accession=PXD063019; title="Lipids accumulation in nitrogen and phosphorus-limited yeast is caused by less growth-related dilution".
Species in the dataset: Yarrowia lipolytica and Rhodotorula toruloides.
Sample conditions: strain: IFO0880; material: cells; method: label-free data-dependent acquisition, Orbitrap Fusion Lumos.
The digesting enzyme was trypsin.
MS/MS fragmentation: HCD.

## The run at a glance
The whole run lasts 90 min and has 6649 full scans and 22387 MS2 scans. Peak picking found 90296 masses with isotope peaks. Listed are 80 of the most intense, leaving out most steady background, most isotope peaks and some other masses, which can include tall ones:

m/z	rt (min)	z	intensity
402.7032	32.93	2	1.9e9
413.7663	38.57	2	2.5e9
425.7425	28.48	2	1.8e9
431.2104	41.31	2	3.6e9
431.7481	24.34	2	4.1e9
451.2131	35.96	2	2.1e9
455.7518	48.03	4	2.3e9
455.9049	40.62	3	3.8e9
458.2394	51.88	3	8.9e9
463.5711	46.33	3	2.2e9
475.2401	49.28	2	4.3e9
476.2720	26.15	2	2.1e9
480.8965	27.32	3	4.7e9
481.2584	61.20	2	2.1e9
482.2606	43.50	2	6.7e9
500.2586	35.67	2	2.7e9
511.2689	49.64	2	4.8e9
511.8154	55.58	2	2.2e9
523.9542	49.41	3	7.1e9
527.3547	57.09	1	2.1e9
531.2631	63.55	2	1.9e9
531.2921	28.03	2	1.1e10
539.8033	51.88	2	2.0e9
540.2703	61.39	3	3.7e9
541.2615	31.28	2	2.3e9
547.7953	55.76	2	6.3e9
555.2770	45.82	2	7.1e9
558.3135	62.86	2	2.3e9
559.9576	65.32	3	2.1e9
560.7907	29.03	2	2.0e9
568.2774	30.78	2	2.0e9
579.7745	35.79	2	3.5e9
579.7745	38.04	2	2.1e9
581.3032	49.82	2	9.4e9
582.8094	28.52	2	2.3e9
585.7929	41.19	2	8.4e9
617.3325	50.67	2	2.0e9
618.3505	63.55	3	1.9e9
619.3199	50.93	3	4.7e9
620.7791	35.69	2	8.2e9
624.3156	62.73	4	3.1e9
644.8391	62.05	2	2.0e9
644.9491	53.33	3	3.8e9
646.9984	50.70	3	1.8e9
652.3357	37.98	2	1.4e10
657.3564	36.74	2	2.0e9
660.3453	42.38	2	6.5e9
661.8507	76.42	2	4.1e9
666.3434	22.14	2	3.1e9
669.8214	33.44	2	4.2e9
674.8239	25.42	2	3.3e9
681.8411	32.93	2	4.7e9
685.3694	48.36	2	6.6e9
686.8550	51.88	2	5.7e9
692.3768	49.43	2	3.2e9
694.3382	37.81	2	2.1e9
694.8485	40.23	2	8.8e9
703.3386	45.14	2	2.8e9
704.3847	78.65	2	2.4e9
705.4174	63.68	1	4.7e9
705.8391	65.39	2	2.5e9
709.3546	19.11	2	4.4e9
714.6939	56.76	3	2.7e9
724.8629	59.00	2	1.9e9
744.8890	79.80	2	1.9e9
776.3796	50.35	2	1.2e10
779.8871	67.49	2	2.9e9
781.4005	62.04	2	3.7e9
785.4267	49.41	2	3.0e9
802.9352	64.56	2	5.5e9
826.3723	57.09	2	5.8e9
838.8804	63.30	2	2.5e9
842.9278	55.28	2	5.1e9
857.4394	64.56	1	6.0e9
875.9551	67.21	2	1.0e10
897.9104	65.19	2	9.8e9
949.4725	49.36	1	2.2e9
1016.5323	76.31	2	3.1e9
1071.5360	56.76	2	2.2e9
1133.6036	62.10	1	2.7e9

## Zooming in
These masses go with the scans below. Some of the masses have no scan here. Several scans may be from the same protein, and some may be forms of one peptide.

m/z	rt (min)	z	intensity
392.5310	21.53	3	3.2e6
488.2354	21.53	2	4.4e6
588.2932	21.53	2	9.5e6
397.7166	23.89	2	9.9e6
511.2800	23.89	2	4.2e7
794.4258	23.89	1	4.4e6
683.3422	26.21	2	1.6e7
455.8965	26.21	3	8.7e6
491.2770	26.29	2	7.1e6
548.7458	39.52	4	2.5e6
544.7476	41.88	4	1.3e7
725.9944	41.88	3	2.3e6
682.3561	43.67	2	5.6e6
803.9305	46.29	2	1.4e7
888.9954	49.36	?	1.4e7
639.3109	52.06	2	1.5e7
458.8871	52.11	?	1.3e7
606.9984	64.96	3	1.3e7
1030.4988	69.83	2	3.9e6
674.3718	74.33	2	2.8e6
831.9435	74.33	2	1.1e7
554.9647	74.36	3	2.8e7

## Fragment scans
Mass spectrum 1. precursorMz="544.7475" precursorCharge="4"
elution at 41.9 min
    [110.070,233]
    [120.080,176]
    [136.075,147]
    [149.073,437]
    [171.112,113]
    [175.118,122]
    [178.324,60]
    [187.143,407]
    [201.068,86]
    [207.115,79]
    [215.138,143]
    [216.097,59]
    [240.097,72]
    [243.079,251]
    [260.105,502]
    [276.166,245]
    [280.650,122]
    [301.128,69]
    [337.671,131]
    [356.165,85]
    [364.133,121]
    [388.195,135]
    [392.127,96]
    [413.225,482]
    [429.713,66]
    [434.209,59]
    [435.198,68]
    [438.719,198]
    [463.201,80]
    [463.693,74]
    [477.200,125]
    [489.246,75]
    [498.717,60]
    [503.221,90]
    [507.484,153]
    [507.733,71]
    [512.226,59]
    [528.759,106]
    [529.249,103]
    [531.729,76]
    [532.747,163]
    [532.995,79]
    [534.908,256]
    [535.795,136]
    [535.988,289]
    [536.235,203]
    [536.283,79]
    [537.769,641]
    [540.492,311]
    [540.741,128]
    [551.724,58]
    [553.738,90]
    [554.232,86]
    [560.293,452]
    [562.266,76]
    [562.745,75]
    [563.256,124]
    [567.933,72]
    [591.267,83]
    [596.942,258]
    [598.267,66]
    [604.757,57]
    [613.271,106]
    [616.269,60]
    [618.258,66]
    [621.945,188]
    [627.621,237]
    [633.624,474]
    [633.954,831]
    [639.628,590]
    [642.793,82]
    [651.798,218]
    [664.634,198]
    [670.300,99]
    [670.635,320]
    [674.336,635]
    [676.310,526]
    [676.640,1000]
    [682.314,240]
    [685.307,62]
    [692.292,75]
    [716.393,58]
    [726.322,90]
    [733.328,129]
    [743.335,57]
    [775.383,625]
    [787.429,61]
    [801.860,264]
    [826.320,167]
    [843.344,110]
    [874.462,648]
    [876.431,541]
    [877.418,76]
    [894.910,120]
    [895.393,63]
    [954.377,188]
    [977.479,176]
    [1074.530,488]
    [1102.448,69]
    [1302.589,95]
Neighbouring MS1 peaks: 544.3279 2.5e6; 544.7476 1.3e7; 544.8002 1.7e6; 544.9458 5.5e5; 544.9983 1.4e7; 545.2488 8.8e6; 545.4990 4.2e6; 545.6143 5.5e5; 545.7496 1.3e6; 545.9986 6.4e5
Top candidate: MQQSVHYC(+125.05)PTTTNFHTR (99%)
Protein: a variant or close relative of D-fructose-6-phosphate amidotransferase (Rt10032_c03g1513, A0A511KC35)
Fragment matches:
110.07	imm. H
120.08	imm. F
136.08	imm. Y
175.12	y_1
207.12	y_3++
216.10	internal QS
243.08	b_2-NH3
260.11	b_2
276.17	y_2
280.65	y_4++
301.13	internal HY
337.67	y_5++
356.17	b_6++
364.13	internal YC(+125.05)-CO
388.20	y_6++
392.13	internal YC(+125.05)
413.23	y_3
429.71	y_7-H2O++
438.72	y_7++
489.25	y_8++
528.76	y_9-H2O++
534.91	y_12+++
537.77	y_9++
540.49	parent-NH3++++
540.74	parent-NH3++++ M+1
551.72	b_8++
560.29	y_4
567.93	y_13+++
596.94	y_14+++
639.63	y_15+++
642.79	y_10-H2O++
651.80	y_10++
674.34	y_5
682.31	y_16+++
692.29	b_11-H2O++
733.33	y_11++
775.38	y_6
801.86	y_12++
876.43	y_7
894.91	y_14++
977.48	y_8
1074.53	y_9
1102.45	b_8
1302.59	y_10

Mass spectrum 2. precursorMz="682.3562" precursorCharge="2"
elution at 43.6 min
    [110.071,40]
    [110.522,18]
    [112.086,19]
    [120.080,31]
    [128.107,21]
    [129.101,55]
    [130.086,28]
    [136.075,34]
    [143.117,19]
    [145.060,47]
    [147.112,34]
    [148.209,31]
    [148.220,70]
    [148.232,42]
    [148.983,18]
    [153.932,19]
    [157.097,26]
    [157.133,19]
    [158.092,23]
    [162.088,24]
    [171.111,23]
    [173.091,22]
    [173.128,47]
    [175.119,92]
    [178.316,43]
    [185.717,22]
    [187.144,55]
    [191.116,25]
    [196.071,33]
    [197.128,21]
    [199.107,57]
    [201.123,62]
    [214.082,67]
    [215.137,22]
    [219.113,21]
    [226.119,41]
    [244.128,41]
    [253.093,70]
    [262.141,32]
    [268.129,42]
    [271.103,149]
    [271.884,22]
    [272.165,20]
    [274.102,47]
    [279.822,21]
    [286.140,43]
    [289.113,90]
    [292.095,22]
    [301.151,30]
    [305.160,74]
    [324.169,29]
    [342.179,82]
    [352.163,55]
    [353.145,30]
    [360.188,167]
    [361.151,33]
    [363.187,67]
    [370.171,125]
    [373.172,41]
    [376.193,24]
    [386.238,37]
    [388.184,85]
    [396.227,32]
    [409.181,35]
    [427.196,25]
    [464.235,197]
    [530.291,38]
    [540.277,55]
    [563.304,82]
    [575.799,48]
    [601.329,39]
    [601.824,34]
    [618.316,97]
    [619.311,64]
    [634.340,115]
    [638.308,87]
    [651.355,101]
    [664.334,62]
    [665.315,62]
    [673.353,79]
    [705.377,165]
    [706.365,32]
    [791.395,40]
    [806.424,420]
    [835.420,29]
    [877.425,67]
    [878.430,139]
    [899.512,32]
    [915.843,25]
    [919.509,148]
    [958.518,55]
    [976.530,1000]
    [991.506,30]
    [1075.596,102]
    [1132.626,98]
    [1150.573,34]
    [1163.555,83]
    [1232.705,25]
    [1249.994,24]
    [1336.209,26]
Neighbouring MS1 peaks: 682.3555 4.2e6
Top candidate: GSSGVGLTAAVTTDK (99%)
Protein: D-fructose-6-phosphate amidotransferase (Rt10032_c03g1513, A0A511KC35)
Fragment matches:
129.10	y_1-H2O
130.09	y_1-NH3
143.12	internal GL-CO
145.06	b_2
147.11	y_1
157.10	internal GV
171.11	internal GL
173.09	internal TA
173.13	internal VT-CO
187.14	internal LT-CO
197.13	internal LT-H2O
201.12	internal VT
214.08	b_3-H2O
215.14	internal LT
244.13	y_2-H2O
262.14	y_2
271.10	b_4-H2O
289.11	b_4
301.15	internal SGVG
360.19	a_5
363.19	y_3
370.17	b_5-H2O
388.18	b_5
427.20	b_6-H2O
464.24	y_4
540.28	b_7-H2O
563.30	y_5
601.33	y_13-H2O++
634.34	y_6
673.35	parent-H2O++
705.38	y_7
806.42	y_8
919.51	y_9
958.52	y_10-H2O
976.53	y_10
1075.60	y_11
1132.63	y_12

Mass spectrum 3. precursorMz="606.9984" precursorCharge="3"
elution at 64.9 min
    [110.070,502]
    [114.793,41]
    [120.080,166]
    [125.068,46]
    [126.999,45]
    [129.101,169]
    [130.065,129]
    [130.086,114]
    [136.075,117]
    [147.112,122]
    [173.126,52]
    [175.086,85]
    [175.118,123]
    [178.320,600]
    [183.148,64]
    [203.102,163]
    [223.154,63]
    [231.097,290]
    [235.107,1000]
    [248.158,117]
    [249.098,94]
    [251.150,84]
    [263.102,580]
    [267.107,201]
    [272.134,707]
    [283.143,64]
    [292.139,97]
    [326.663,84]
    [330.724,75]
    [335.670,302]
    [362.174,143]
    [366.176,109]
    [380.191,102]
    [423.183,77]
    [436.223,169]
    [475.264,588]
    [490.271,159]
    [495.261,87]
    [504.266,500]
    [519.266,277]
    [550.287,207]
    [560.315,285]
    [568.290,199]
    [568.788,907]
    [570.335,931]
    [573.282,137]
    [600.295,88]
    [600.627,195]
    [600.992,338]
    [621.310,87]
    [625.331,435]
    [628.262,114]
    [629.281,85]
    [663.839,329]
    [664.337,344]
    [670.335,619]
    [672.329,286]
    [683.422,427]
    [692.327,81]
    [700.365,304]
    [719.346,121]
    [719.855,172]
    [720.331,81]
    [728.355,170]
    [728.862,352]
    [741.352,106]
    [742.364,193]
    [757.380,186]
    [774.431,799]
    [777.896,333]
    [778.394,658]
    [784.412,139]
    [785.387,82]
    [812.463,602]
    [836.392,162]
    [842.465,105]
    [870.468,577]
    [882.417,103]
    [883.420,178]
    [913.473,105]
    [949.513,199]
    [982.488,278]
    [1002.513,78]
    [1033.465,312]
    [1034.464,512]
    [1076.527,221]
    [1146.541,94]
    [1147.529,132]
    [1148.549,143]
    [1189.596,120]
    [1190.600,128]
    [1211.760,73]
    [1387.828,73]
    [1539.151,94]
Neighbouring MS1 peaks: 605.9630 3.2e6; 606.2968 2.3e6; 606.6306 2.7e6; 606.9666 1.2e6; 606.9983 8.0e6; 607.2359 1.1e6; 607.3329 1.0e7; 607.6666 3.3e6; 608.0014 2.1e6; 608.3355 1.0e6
Top candidate: RN(+0.98)SIIDGLHELPGQIR (99%)
Protein: a variant or close relative of D-fructose-6-phosphate amidotransferase (Rt10032_c03g1513, A0A511KC35)
Fragment matches:
110.07	imm. H
175.12	y_1
272.13	b_2
380.19	internal LHE
475.26	y_8++
495.26	b_9-H2O++
504.27	b_9++
560.32	y_10++
568.79	b_10++
570.34	y_5
600.99	parent-H2O+++
625.33	b_11++
683.42	y_6
700.37	b_6
757.38	b_7
774.43	y_14++
812.46	y_7
870.47	b_8
949.51	y_8

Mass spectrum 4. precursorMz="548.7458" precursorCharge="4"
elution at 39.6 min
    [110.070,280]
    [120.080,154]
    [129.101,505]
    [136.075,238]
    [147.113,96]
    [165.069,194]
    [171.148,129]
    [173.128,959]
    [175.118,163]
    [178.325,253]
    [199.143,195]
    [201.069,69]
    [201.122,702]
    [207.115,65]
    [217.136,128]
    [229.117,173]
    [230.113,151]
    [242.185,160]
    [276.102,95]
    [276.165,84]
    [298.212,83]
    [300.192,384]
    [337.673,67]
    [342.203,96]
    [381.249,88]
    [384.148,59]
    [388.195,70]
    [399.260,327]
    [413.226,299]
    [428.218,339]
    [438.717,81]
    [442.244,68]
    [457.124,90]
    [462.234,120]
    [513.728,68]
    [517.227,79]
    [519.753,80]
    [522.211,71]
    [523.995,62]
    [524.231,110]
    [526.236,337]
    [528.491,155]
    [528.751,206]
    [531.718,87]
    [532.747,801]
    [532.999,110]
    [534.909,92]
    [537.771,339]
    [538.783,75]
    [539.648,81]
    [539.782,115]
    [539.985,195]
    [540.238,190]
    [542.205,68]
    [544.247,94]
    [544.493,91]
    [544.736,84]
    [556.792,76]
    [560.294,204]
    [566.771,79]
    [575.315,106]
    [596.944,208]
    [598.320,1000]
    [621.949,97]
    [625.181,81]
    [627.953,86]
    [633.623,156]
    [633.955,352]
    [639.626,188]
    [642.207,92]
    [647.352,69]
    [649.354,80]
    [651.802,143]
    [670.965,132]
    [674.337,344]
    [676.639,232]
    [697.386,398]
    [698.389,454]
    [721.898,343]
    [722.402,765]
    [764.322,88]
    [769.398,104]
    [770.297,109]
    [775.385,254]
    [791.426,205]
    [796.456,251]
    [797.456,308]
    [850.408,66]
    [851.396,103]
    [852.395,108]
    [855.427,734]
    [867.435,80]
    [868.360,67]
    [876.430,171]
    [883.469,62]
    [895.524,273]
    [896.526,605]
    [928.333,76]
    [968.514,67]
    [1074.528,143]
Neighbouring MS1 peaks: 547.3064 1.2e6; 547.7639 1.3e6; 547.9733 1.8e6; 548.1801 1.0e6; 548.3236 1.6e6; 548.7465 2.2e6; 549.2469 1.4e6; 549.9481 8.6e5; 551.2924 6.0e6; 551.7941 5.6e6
Relative to scan 1, this peptide measures about 15.99 Da heavier. The peaks in common include that scan's y_7, y_7++, y_9, y_9++, y_10++, y_12+++, y_14+++ and y_15+++. Shifted by that mass: that scan's b_2 to 276.10.
Top candidate: M(+15.99)QQSVHYC(+125.05)PTTTNFHTR (99%)
Protein: a variant or close relative of D-fructose-6-phosphate amidotransferase (Rt10032_c03g1513, A0A511KC35)
Fragment matches:
110.07	imm. H
120.08	imm. F
136.08	imm. Y
175.12	y_1
207.12	y_3++
276.10	b_2
276.17	y_2
337.67	y_5++
388.20	y_6++
413.23	y_3
438.72	y_7++
532.75	parent-CH4SO++++
533.00	parent-CH4SO++++ M+1
534.91	y_12+++
537.77	y_9++
544.25	parent-H2O++++
544.49	parent-NH3++++
560.29	y_4
596.94	y_14+++
639.63	y_15+++
651.80	y_10++
674.34	y_5
775.39	y_6
851.40	y_13++
876.43	y_7
1074.53	y_9
Likely co-fragmented peptide: TVVVVPPEQK, charge 2, m/z 548.32; its peaks: y_1 147.11, b_2 201.12, b_3 300.19, b_4 399.26, y_5 598.32, y_6 697.39, y_7 796.46, y_8 895.52

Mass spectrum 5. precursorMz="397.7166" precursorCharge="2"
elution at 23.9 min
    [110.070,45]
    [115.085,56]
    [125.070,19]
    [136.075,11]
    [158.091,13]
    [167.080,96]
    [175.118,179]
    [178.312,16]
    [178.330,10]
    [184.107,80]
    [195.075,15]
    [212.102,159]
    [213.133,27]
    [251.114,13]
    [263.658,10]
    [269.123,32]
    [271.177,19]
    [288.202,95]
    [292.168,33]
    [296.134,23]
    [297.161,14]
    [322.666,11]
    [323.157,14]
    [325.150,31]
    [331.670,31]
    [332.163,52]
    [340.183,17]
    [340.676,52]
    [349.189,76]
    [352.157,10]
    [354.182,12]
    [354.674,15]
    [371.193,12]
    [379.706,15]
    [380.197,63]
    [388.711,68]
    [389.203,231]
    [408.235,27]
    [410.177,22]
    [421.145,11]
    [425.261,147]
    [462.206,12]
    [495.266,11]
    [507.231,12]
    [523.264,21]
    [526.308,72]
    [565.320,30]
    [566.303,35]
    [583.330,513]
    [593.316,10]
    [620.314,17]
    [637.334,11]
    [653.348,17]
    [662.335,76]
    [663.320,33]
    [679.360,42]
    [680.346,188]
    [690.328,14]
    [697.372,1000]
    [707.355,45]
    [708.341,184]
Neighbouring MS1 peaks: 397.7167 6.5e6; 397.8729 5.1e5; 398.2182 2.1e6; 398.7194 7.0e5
Top candidate: PNGTHLR (99%)
Protein: D-fructose-6-phosphate amidotransferase (Rt10032_c03g1513, A0A511KC35)
Fragment matches:
110.07	imm. H
158.09	y_1-NH3
175.12	y_1
184.11	a_2
195.08	b_2-NH3
212.10	b_2
251.11	b_3-H2O
263.66	y_4++
269.12	b_3
271.18	y_2-NH3
288.20	y_2
292.17	y_5++
296.13	internal GTH
340.18	y_6-H2O++
340.68	y_6-NH3++
349.19	y_6++
352.16	b_4-H2O
388.71	parent-H2O++
389.20	parent-NH3++
408.24	y_3-NH3
410.18	internal NGTH
425.26	y_3
507.23	b_5
526.31	y_4
565.32	y_5-H2O
566.30	y_5-NH3
583.33	y_5
620.31	b_6
679.36	y_6-H2O
680.35	y_6-NH3
697.37	y_6

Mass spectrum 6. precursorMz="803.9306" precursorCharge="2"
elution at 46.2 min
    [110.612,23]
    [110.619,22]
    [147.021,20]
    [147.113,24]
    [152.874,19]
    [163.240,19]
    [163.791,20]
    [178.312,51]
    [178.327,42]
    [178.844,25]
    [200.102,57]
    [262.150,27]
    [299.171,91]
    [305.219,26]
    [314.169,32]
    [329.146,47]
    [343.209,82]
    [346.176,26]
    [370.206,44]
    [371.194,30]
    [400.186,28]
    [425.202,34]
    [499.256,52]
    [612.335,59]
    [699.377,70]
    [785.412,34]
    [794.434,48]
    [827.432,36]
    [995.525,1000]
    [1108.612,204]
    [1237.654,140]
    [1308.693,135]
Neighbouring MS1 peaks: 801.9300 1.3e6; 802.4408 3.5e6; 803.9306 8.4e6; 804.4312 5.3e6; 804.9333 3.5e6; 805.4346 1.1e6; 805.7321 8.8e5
Top candidate: VAQAELPAQGGLEPAR (90%)
Protein: a variant or close relative of D-fructose-6-phosphate amidotransferase (Rt10032_c03g1513, A0A511KC35)
Fragment matches:
200.10	internal AQ
299.17	b_3
314.17	internal AEL
329.15	internal QAE
343.21	y_3
370.21	b_4
499.26	b_5
612.34	b_6
699.38	y_7
827.43	y_8
995.53	y_10
1108.61	y_11
1237.65	y_12
1308.69	y_13

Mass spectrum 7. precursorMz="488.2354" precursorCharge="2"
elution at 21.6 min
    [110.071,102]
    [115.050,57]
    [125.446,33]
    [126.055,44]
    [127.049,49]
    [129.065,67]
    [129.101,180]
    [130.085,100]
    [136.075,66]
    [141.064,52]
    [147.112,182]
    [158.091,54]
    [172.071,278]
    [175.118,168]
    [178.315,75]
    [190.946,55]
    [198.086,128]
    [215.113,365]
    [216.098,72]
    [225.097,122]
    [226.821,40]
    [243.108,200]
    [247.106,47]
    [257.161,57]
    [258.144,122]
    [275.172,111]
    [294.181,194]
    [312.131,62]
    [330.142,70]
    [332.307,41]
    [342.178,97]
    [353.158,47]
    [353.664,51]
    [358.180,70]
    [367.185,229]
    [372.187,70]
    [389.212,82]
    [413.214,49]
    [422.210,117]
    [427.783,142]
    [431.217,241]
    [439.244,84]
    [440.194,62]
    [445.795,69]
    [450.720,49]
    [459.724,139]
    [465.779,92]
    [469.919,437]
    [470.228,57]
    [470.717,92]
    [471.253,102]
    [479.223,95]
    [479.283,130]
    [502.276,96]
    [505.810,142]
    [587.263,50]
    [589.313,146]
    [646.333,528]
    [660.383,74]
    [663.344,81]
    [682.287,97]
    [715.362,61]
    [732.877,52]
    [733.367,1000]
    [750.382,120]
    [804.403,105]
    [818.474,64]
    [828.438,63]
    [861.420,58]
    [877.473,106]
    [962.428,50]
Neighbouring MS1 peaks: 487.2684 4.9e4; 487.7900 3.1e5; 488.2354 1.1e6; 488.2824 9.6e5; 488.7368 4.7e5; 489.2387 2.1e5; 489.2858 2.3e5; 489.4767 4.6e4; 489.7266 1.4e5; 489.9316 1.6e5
Top candidate: GGGASGSAHFK (99%)
Protein: D-fructose-6-phosphate amidotransferase (Rt10032_c03g1513, A0A511KC35)
Fragment matches:
110.07	imm. H
115.05	b_2
129.07	internal GA
129.10	y_1-H2O
130.09	y_1-NH3
147.11	y_1
172.07	b_3
198.09	internal GAS-H2O
215.11	a_4
216.10	internal GAS
225.10	b_4-H2O
243.11	b_4
294.18	y_2
312.13	b_5-H2O
330.14	b_5
353.16	internal GSAH
358.18	y_7-H2O++
367.19	y_7++
422.21	y_9-H2O++
431.22	y_9++
450.72	y_10-H2O++
459.72	y_10++
479.22	parent-H2O++
502.28	y_4
589.31	y_5
646.33	y_6
682.29	b_9
715.36	y_7-H2O
733.37	y_7
804.40	y_8
861.42	y_9

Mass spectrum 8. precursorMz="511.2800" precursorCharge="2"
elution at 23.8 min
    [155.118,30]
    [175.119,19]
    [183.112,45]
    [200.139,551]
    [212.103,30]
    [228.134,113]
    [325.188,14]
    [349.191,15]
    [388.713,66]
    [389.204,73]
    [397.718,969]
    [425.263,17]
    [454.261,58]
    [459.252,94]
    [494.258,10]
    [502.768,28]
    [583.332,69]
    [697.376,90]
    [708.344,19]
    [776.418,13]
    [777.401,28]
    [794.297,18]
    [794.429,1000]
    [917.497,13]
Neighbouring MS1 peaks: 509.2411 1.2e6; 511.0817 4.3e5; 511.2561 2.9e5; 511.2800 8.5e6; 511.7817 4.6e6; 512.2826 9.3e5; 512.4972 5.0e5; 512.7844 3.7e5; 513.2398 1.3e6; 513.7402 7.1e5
Against scan 5, this peptide measures about 227.13 Da heavier. The two peak together, so the shorter may have broken off the longer in the ion source. Recurring here: scan 5's y_1, y_3, y_5, y_6 and y_6++.
Top candidate: NLPNGTHLR (99%)
Protein: D-fructose-6-phosphate amidotransferase (Rt10032_c03g1513, A0A511KC35)
Fragment matches:
175.12	y_1
200.14	a_2
212.10	internal PN
228.13	b_2
325.19	b_3
349.19	y_6++
388.71	y_7-H2O++
389.20	y_7-NH3++
397.72	y_7++
425.26	y_3
454.26	y_8++
502.77	parent-NH3++
583.33	y_5
697.38	y_6
776.42	y_7-H2O
777.40	y_7-NH3
794.43	y_7

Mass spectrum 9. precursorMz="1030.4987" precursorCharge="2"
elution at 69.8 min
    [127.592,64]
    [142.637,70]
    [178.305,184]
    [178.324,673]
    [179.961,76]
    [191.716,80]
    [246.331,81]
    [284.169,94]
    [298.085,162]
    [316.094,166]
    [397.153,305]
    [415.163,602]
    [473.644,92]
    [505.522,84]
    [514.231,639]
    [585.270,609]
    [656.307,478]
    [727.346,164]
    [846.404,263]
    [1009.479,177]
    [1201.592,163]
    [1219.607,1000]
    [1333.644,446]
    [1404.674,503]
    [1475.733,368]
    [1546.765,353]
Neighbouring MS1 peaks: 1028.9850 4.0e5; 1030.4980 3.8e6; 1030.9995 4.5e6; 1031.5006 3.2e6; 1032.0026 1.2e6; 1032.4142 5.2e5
Top candidate: C(+125.05)SVVAAANPIYGQYDVHK (99%)
Protein: D-fructose-6-phosphate amidotransferase (Rt10032_c03g1513, A0A511KC35)
Fragment matches:
284.17	y_2
298.09	b_2-H2O
316.09	b_2
397.15	b_3-H2O
415.16	b_3
514.23	b_4
585.27	b_5
656.31	b_6
727.35	b_7
846.40	y_7
1009.48	y_8
1201.59	y_10-H2O
1219.61	y_10
1333.64	y_11
1404.67	y_12
1475.73	y_13
1546.77	y_14

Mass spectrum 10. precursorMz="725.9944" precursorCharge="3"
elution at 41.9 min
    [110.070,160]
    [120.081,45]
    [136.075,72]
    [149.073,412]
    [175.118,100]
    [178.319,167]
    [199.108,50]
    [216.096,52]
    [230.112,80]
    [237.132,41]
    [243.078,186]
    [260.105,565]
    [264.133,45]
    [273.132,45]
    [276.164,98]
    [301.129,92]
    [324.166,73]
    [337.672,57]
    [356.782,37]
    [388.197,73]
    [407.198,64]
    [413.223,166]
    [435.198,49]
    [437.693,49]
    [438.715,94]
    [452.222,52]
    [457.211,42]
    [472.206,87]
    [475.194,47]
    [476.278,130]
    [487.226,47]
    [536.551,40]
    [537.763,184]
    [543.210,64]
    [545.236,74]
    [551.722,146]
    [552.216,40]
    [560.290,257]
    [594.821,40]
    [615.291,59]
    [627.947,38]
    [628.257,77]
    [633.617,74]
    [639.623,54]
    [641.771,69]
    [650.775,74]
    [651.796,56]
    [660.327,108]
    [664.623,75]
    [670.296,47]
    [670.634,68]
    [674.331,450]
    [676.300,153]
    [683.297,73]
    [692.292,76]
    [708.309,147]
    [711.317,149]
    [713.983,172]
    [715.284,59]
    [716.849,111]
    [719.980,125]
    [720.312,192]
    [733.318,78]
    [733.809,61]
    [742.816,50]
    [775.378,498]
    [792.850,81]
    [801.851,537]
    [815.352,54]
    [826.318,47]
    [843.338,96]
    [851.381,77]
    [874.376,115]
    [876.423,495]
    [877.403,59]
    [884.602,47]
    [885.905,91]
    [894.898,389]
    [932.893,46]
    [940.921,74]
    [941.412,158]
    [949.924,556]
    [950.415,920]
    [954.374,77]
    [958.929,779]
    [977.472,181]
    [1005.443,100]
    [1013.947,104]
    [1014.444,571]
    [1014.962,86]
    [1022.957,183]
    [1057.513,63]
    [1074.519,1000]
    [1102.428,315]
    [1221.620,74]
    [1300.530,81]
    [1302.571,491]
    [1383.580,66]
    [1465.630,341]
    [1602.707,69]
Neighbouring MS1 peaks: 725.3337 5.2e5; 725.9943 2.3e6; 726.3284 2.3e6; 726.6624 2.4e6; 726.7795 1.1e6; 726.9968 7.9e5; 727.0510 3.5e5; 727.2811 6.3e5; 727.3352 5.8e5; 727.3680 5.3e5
The same neutral mass as scan 1, at another charge and at about the same time. Recurring here: scan 1's y_9, y_9++, y_10, y_10++, y_11++, y_12++, y_14++ and y_15+++.
Top candidate: MQQSVHYC(+125.05)PTTTNFHTR (99%)
Protein: a variant or close relative of D-fructose-6-phosphate amidotransferase (Rt10032_c03g1513, A0A511KC35)
Fragment matches:
110.07	imm. H
120.08	imm. F
136.08	imm. Y
175.12	y_1
199.11	internal PT
216.10	internal QS
237.13	internal VH
243.08	b_2-NH3
260.11	b_2
273.13	internal HY-CO
276.16	y_2
301.13	internal HY
324.17	internal SVH
337.67	y_5++
388.20	y_6++
413.22	y_3
437.69	b_7++
438.72	y_7++
452.22	internal QSVH
475.19	b_4
487.23	internal SVHY
537.76	y_9++
543.21	b_8-NH3++
551.72	b_8++
560.29	y_4
639.62	y_15+++
641.77	b_10-H2O++
650.78	b_10++
651.80	y_10++
674.33	y_5
692.29	b_11-H2O++
711.32	b_6
719.98	parent-H2O+++
720.31	parent-NH3+++
733.32	y_11++
742.82	b_12-H2O++
775.38	y_6
792.85	y_12-H2O++
801.85	y_12++
851.38	y_13++
874.38	b_7
876.42	y_7
885.91	y_14-H2O++
894.90	y_14++
949.92	y_15-H2O++
950.42	y_15-NH3++
958.93	y_15++
977.47	y_8
1013.95	y_16-H2O++
1014.44	y_16-NH3++
1022.96	y_16++
1057.51	y_9-NH3
1074.52	y_9
1102.43	b_8
1300.53	b_10
1302.57	y_10
1383.58	b_11-H2O
1465.63	y_11
1602.71	y_12

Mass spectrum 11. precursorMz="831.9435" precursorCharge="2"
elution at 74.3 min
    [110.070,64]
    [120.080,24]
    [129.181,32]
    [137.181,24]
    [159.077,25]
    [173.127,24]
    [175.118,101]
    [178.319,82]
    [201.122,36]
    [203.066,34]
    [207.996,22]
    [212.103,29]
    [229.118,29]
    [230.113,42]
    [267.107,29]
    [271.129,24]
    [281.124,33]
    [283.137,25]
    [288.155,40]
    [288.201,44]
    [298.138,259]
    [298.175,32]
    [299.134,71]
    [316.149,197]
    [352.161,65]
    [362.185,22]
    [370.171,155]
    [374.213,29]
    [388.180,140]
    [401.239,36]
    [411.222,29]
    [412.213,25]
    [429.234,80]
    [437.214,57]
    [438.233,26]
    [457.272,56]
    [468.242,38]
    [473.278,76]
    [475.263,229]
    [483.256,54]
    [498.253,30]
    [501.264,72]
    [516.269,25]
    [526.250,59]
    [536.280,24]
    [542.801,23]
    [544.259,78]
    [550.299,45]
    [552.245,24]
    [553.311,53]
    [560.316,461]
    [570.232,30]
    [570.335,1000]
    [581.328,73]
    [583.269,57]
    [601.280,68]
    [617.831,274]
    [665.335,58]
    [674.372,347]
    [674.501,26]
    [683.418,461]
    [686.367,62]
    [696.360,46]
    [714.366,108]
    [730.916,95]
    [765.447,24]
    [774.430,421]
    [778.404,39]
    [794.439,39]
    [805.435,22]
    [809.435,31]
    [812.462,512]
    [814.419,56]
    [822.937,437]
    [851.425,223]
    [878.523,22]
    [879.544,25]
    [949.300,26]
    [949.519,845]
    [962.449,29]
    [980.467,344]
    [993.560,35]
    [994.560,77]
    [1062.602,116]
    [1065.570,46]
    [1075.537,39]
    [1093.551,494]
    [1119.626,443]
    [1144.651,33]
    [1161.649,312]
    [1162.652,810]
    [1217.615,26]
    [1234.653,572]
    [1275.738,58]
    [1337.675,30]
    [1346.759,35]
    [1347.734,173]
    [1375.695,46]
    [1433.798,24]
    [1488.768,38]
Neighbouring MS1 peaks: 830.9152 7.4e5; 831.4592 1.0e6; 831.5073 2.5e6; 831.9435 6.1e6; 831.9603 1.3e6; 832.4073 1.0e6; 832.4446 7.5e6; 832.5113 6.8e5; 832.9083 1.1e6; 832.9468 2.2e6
Against scan 3, the neutral mass is about 156.10 Da lighter. Recurring here: that scan's y_1, y_5, y_6, y_7, y_8, y_8++, y_10++ and y_14++. Shifted by that mass: that scan's b_6 to 544.26 (b_5 here), b_7 to 601.28 (b_6 here), b_8 to 714.37 (b_7 here).
Top candidate: N(+0.98)SIIDGLHELPGQIR (99%)
Protein: a variant or close relative of D-fructose-6-phosphate amidotransferase (Rt10032_c03g1513, A0A511KC35)
Fragment matches:
110.07	imm. H
173.13	internal SI-CO
175.12	y_1
201.12	internal SI
203.07	b_2
229.12	internal ID
267.11	internal HE
283.14	internal PGQ
288.16	a_3
288.20	y_2
298.14	b_3-H2O
316.15	b_3
401.24	a_4
411.22	b_4-H2O
429.23	b_4
437.21	internal GLHE
473.28	y_4
475.26	y_8++
516.27	a_5
526.25	b_5-H2O
544.26	b_5
553.31	y_5-NH3
560.32	y_10++
570.34	y_5
583.27	b_6-H2O
601.28	b_6
617.83	y_11++
674.37	y_12++
683.42	y_6
686.37	a_7
696.36	b_7-H2O
714.37	b_7
730.92	y_13++
774.43	y_14++
812.46	y_7
822.94	parent-H2O++
851.43	b_8
949.52	y_8
962.45	b_9-H2O
980.47	b_9
1062.60	y_9
1075.54	b_10-H2O
1093.55	b_10
1119.63	y_10
1217.62	y_11-NH3
1234.65	y_11
1347.73	y_12
1375.70	b_13
1488.77	b_14

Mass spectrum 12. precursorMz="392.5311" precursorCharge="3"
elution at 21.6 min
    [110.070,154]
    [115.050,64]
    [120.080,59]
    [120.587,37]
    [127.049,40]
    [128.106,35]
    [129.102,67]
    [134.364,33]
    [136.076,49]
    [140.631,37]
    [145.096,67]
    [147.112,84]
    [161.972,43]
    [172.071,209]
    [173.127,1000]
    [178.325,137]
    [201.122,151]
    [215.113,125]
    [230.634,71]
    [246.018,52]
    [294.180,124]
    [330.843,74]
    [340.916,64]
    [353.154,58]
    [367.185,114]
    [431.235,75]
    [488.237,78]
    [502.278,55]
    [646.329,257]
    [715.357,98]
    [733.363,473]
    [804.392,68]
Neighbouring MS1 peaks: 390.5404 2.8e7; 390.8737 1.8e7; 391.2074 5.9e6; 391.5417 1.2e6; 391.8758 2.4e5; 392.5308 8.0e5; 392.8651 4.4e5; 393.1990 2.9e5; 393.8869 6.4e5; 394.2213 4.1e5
Against scan 7, this peptide measures about 200.12 Da heavier. The two peak together, so the shorter may have broken off the longer in the ion source. Shared peaks include scan 7's y_1, y_2, y_4, y_6, y_7, y_7++ and y_8.
Top candidate: SLGGGASGSAHFK (99%)
Protein: D-fructose-6-phosphate amidotransferase (Rt10032_c03g1513, A0A511KC35)
Fragment matches:
110.07	imm. H
115.05	internal GG
120.08	imm. F
129.10	y_1-H2O
147.11	y_1
172.07	internal GGG
173.13	a_2
201.12	b_2
294.18	y_2
353.15	internal GSAH
367.19	y_7++
431.24	y_3
488.24	y_11++
502.28	y_4
646.33	y_6
715.36	y_7-H2O
733.36	y_7
804.39	y_8

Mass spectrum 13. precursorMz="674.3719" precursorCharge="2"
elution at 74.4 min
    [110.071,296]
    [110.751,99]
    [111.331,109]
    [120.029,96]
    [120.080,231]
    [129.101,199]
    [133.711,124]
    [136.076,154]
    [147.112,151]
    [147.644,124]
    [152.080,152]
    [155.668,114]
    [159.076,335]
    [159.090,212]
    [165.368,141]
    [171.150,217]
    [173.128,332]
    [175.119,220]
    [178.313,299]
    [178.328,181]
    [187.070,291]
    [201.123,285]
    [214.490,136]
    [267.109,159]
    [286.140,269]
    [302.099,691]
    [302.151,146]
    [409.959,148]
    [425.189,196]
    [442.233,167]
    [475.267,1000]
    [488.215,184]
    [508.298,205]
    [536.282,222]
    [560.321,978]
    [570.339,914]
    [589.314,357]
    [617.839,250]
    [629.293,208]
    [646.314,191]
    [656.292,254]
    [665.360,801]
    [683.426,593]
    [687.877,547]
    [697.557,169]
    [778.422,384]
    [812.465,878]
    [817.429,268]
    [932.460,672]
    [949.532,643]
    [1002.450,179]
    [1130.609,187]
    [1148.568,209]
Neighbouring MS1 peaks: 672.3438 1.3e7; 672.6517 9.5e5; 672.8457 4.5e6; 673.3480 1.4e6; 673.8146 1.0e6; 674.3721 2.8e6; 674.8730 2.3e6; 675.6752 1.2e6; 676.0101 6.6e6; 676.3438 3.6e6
Compared with scan 11, the neutral mass is about 315.14 Da lighter. The two peak together, so the shorter may have broken off the longer in the ion source. Recurring here: that scan's y_1, y_5, y_6, y_7, y_8, y_8++, y_10++ and y_11++. Moved by the same mass: scan 11's b_6 to 286.14 (b_3 here), b_8 to 536.28 (b_5 here), b_10 to 778.42 (b_7 here).
Top candidate: IDGLHELPGQIR (99%)
Protein: a variant or close relative of D-fructose-6-phosphate amidotransferase (Rt10032_c03g1513, A0A511KC35)
Fragment matches:
110.07	imm. H
175.12	y_1
201.12	a_2
267.11	internal HE
286.14	b_3
475.27	y_8++
536.28	b_5
560.32	y_10++
570.34	y_5
617.84	y_11++
665.36	parent-H2O++
683.43	y_6
778.42	b_7
812.47	y_7
949.53	y_8

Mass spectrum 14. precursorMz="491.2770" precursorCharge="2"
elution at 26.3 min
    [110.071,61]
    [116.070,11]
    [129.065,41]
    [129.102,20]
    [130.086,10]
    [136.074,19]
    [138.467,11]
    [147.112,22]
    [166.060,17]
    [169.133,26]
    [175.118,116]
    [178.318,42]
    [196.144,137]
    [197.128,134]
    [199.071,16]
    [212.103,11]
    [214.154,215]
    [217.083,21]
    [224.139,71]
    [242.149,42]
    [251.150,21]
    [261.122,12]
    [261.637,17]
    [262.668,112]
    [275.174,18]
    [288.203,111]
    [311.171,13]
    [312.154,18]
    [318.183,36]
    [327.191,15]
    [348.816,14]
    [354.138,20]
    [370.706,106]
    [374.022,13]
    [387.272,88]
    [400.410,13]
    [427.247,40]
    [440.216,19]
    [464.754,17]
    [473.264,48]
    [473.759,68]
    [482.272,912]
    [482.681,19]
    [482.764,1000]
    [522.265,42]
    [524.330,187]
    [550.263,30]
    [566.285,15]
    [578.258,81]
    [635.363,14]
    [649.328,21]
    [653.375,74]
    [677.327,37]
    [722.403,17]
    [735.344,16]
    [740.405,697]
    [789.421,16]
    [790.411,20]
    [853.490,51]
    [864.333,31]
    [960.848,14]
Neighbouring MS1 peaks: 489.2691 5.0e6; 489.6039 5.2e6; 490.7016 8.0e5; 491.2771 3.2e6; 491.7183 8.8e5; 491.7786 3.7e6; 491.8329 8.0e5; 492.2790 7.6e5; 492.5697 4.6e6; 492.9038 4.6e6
Top candidate: QISEHVLR (99%)
Protein: D-fructose-6-phosphate amidotransferase (Rt10032_c03g1513, A0A511KC35)
Fragment matches:
110.07	imm. H
175.12	y_1
199.07	internal SE-H2O
214.15	a_2
217.08	internal SE
224.14	b_2-H2O
242.15	b_2
262.67	y_4++
288.20	y_2
311.17	b_3-H2O
312.15	b_3-NH3
318.18	y_5-H2O++
327.19	y_5++
354.14	internal SEH
370.71	y_6++
387.27	y_3
427.25	y_7++
440.22	b_4-H2O
482.27	parent-H2O++
482.76	parent-NH3++
524.33	y_4
578.26	b_5-NH3
635.36	y_5-H2O
653.38	y_5
677.33	b_6-NH3
740.41	y_6
789.42	b_7-H2O
790.41	b_7-NH3
853.49	y_7

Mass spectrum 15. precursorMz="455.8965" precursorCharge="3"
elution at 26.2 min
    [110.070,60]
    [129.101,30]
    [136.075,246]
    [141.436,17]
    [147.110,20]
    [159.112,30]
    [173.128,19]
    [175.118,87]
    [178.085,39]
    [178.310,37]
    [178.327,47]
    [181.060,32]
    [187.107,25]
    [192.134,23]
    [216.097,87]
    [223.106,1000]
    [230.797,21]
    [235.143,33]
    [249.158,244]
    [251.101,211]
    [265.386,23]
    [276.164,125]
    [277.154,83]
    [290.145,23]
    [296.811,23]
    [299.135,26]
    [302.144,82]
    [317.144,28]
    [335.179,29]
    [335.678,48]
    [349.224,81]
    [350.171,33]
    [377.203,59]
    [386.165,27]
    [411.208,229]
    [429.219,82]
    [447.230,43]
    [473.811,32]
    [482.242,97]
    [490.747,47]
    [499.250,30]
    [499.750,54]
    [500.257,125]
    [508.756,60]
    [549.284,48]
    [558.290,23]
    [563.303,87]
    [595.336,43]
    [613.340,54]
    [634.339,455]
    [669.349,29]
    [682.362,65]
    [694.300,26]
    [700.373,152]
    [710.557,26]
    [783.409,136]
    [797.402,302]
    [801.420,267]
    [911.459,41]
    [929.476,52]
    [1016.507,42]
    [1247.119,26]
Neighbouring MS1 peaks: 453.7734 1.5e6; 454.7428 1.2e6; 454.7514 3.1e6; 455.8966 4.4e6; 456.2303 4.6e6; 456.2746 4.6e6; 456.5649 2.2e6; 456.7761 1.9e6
Top candidate: SYVSQTSIAH(+15.99)TR (90%)
Protein: D-fructose-6-phosphate amidotransferase (Rt10032_c03g1513, A0A511KC35)
Fragment matches:
110.07	imm. H
136.08	imm. Y
159.11	internal VS-CO
175.12	y_1
187.11	internal VS
216.10	internal SQ
223.11	a_2
251.10	b_2
276.16	y_2
299.14	internal SQT-H2O
317.14	internal SQT
350.17	b_3
411.21	y_3-H2O
429.22	y_3
482.24	y_4-H2O
499.75	y_9-H2O++
500.26	y_4
508.76	y_9++
549.28	y_10-H2O++
558.29	y_10++
595.34	y_5-H2O
613.34	y_5
682.36	y_6-H2O
700.37	y_6
783.41	y_7-H2O
801.42	y_7
911.46	y_8-H2O
929.48	y_8
1016.51	y_9

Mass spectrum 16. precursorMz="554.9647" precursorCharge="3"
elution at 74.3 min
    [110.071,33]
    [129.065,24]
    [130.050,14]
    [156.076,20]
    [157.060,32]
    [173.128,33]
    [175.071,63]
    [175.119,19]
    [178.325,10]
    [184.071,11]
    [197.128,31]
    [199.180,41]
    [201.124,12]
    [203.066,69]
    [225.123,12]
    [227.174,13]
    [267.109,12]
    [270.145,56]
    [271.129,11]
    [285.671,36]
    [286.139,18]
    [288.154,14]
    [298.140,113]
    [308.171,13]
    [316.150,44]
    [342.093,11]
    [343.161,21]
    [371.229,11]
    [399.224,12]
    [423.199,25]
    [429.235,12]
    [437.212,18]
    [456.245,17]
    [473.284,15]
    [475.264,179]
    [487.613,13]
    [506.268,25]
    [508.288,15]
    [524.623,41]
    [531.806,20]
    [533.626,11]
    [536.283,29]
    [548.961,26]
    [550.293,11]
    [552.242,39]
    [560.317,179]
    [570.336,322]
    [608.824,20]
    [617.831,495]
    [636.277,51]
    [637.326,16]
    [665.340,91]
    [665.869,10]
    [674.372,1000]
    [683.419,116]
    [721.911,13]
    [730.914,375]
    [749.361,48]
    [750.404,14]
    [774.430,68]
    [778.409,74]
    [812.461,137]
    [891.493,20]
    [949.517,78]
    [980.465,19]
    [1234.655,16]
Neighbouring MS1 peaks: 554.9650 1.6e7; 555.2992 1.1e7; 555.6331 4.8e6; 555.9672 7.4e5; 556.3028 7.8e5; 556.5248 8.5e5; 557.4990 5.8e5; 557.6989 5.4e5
The same neutral mass as scan 11, at another charge and at about the same time. Recurring here: scan 11's y_8, y_8++, y_10++, y_11, y_11++, y_12++, y_13++ and y_14++.
Top candidate: N(+0.98)SIIDGLHELPGQIR (99%)
Protein: a variant or close relative of D-fructose-6-phosphate amidotransferase (Rt10032_c03g1513, A0A511KC35)
Fragment matches:
110.07	imm. H
173.13	internal SI-CO
175.07	a_2
175.12	y_1
199.18	internal II-CO
201.12	internal SI
203.07	b_2
227.17	internal II
267.11	internal HE
285.67	y_5++
286.14	internal IDG
288.15	a_3
298.14	b_3-H2O
308.17	internal GLH
316.15	b_3
399.22	internal IIDG
423.20	internal DGLH
429.24	b_4
437.21	internal GLHE
473.28	y_4
475.26	y_8++
487.61	y_13+++
531.81	y_9++
548.96	parent-H2O+++
560.32	y_10++
570.34	y_5
608.82	y_11-H2O++
617.83	y_11++
674.37	y_12++
683.42	y_6
721.91	y_13-H2O++
730.91	y_13++
774.43	y_14++
812.46	y_7
949.52	y_8
980.47	b_9
1234.66	y_11

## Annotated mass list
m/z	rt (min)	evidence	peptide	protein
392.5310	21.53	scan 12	SLGGGASGSAHFK	D-fructose-6-phosphate amidotransferase (A0A511KC35)
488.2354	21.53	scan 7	GGGASGSAHFK	D-fructose-6-phosphate amidotransferase (A0A511KC35)
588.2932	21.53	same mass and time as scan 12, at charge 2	SLGGGASGSAHFK	D-fructose-6-phosphate amidotransferase (A0A511KC35)
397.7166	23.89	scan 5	PNGTHLR	D-fructose-6-phosphate amidotransferase (A0A511KC35)
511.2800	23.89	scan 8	NLPNGTHLR	D-fructose-6-phosphate amidotransferase (A0A511KC35)
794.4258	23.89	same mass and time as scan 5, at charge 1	PNGTHLR	D-fructose-6-phosphate amidotransferase (A0A511KC35)
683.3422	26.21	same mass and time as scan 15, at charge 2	SYVSQTSIAH(+15.99)TR	D-fructose-6-phosphate amidotransferase (A0A511KC35)
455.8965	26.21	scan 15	SYVSQTSIAH(+15.99)TR	D-fructose-6-phosphate amidotransferase (A0A511KC35)
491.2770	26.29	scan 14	QISEHVLR	D-fructose-6-phosphate amidotransferase (A0A511KC35)
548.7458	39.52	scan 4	M(+15.99)QQSVHYC(+125.05)PTTTNFHTR	a variant or close relative of D-fructose-6-phosphate amidotransferase (A0A511KC35)
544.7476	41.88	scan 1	MQQSVHYC(+125.05)PTTTNFHTR	a variant or close relative of D-fructose-6-phosphate amidotransferase (A0A511KC35)
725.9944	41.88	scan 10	MQQSVHYC(+125.05)PTTTNFHTR	a variant or close relative of D-fructose-6-phosphate amidotransferase (A0A511KC35)
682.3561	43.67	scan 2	GSSGVGLTAAVTTDK	D-fructose-6-phosphate amidotransferase (A0A511KC35)
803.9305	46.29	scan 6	VAQAELPAQGGLEPAR	a variant or close relative of D-fructose-6-phosphate amidotransferase (A0A511KC35)
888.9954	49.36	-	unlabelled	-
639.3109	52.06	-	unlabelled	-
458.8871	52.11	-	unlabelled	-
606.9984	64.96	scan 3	RN(+0.98)SIIDGLHELPGQIR	a variant or close relative of D-fructose-6-phosphate amidotransferase (A0A511KC35)
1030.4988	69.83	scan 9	C(+125.05)SVVAAANPIYGQYDVHK	D-fructose-6-phosphate amidotransferase (A0A511KC35)
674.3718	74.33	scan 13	IDGLHELPGQIR	a variant or close relative of D-fructose-6-phosphate amidotransferase (A0A511KC35)
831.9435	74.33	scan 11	N(+0.98)SIIDGLHELPGQIR	a variant or close relative of D-fructose-6-phosphate amidotransferase (A0A511KC35)
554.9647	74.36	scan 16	N(+0.98)SIIDGLHELPGQIR	a variant or close relative of D-fructose-6-phosphate amidotransferase (A0A511KC35)

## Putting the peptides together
- Scans 1, 2, 3, 4, 5, 6, 7, 8, 9, 10, 11, 12, 13, 14, 15 and 16: 13 peptides of D-fructose-6-phosphate amidotransferase (Rt10032_c03g1513, A0A511KC35) or of its close relatives.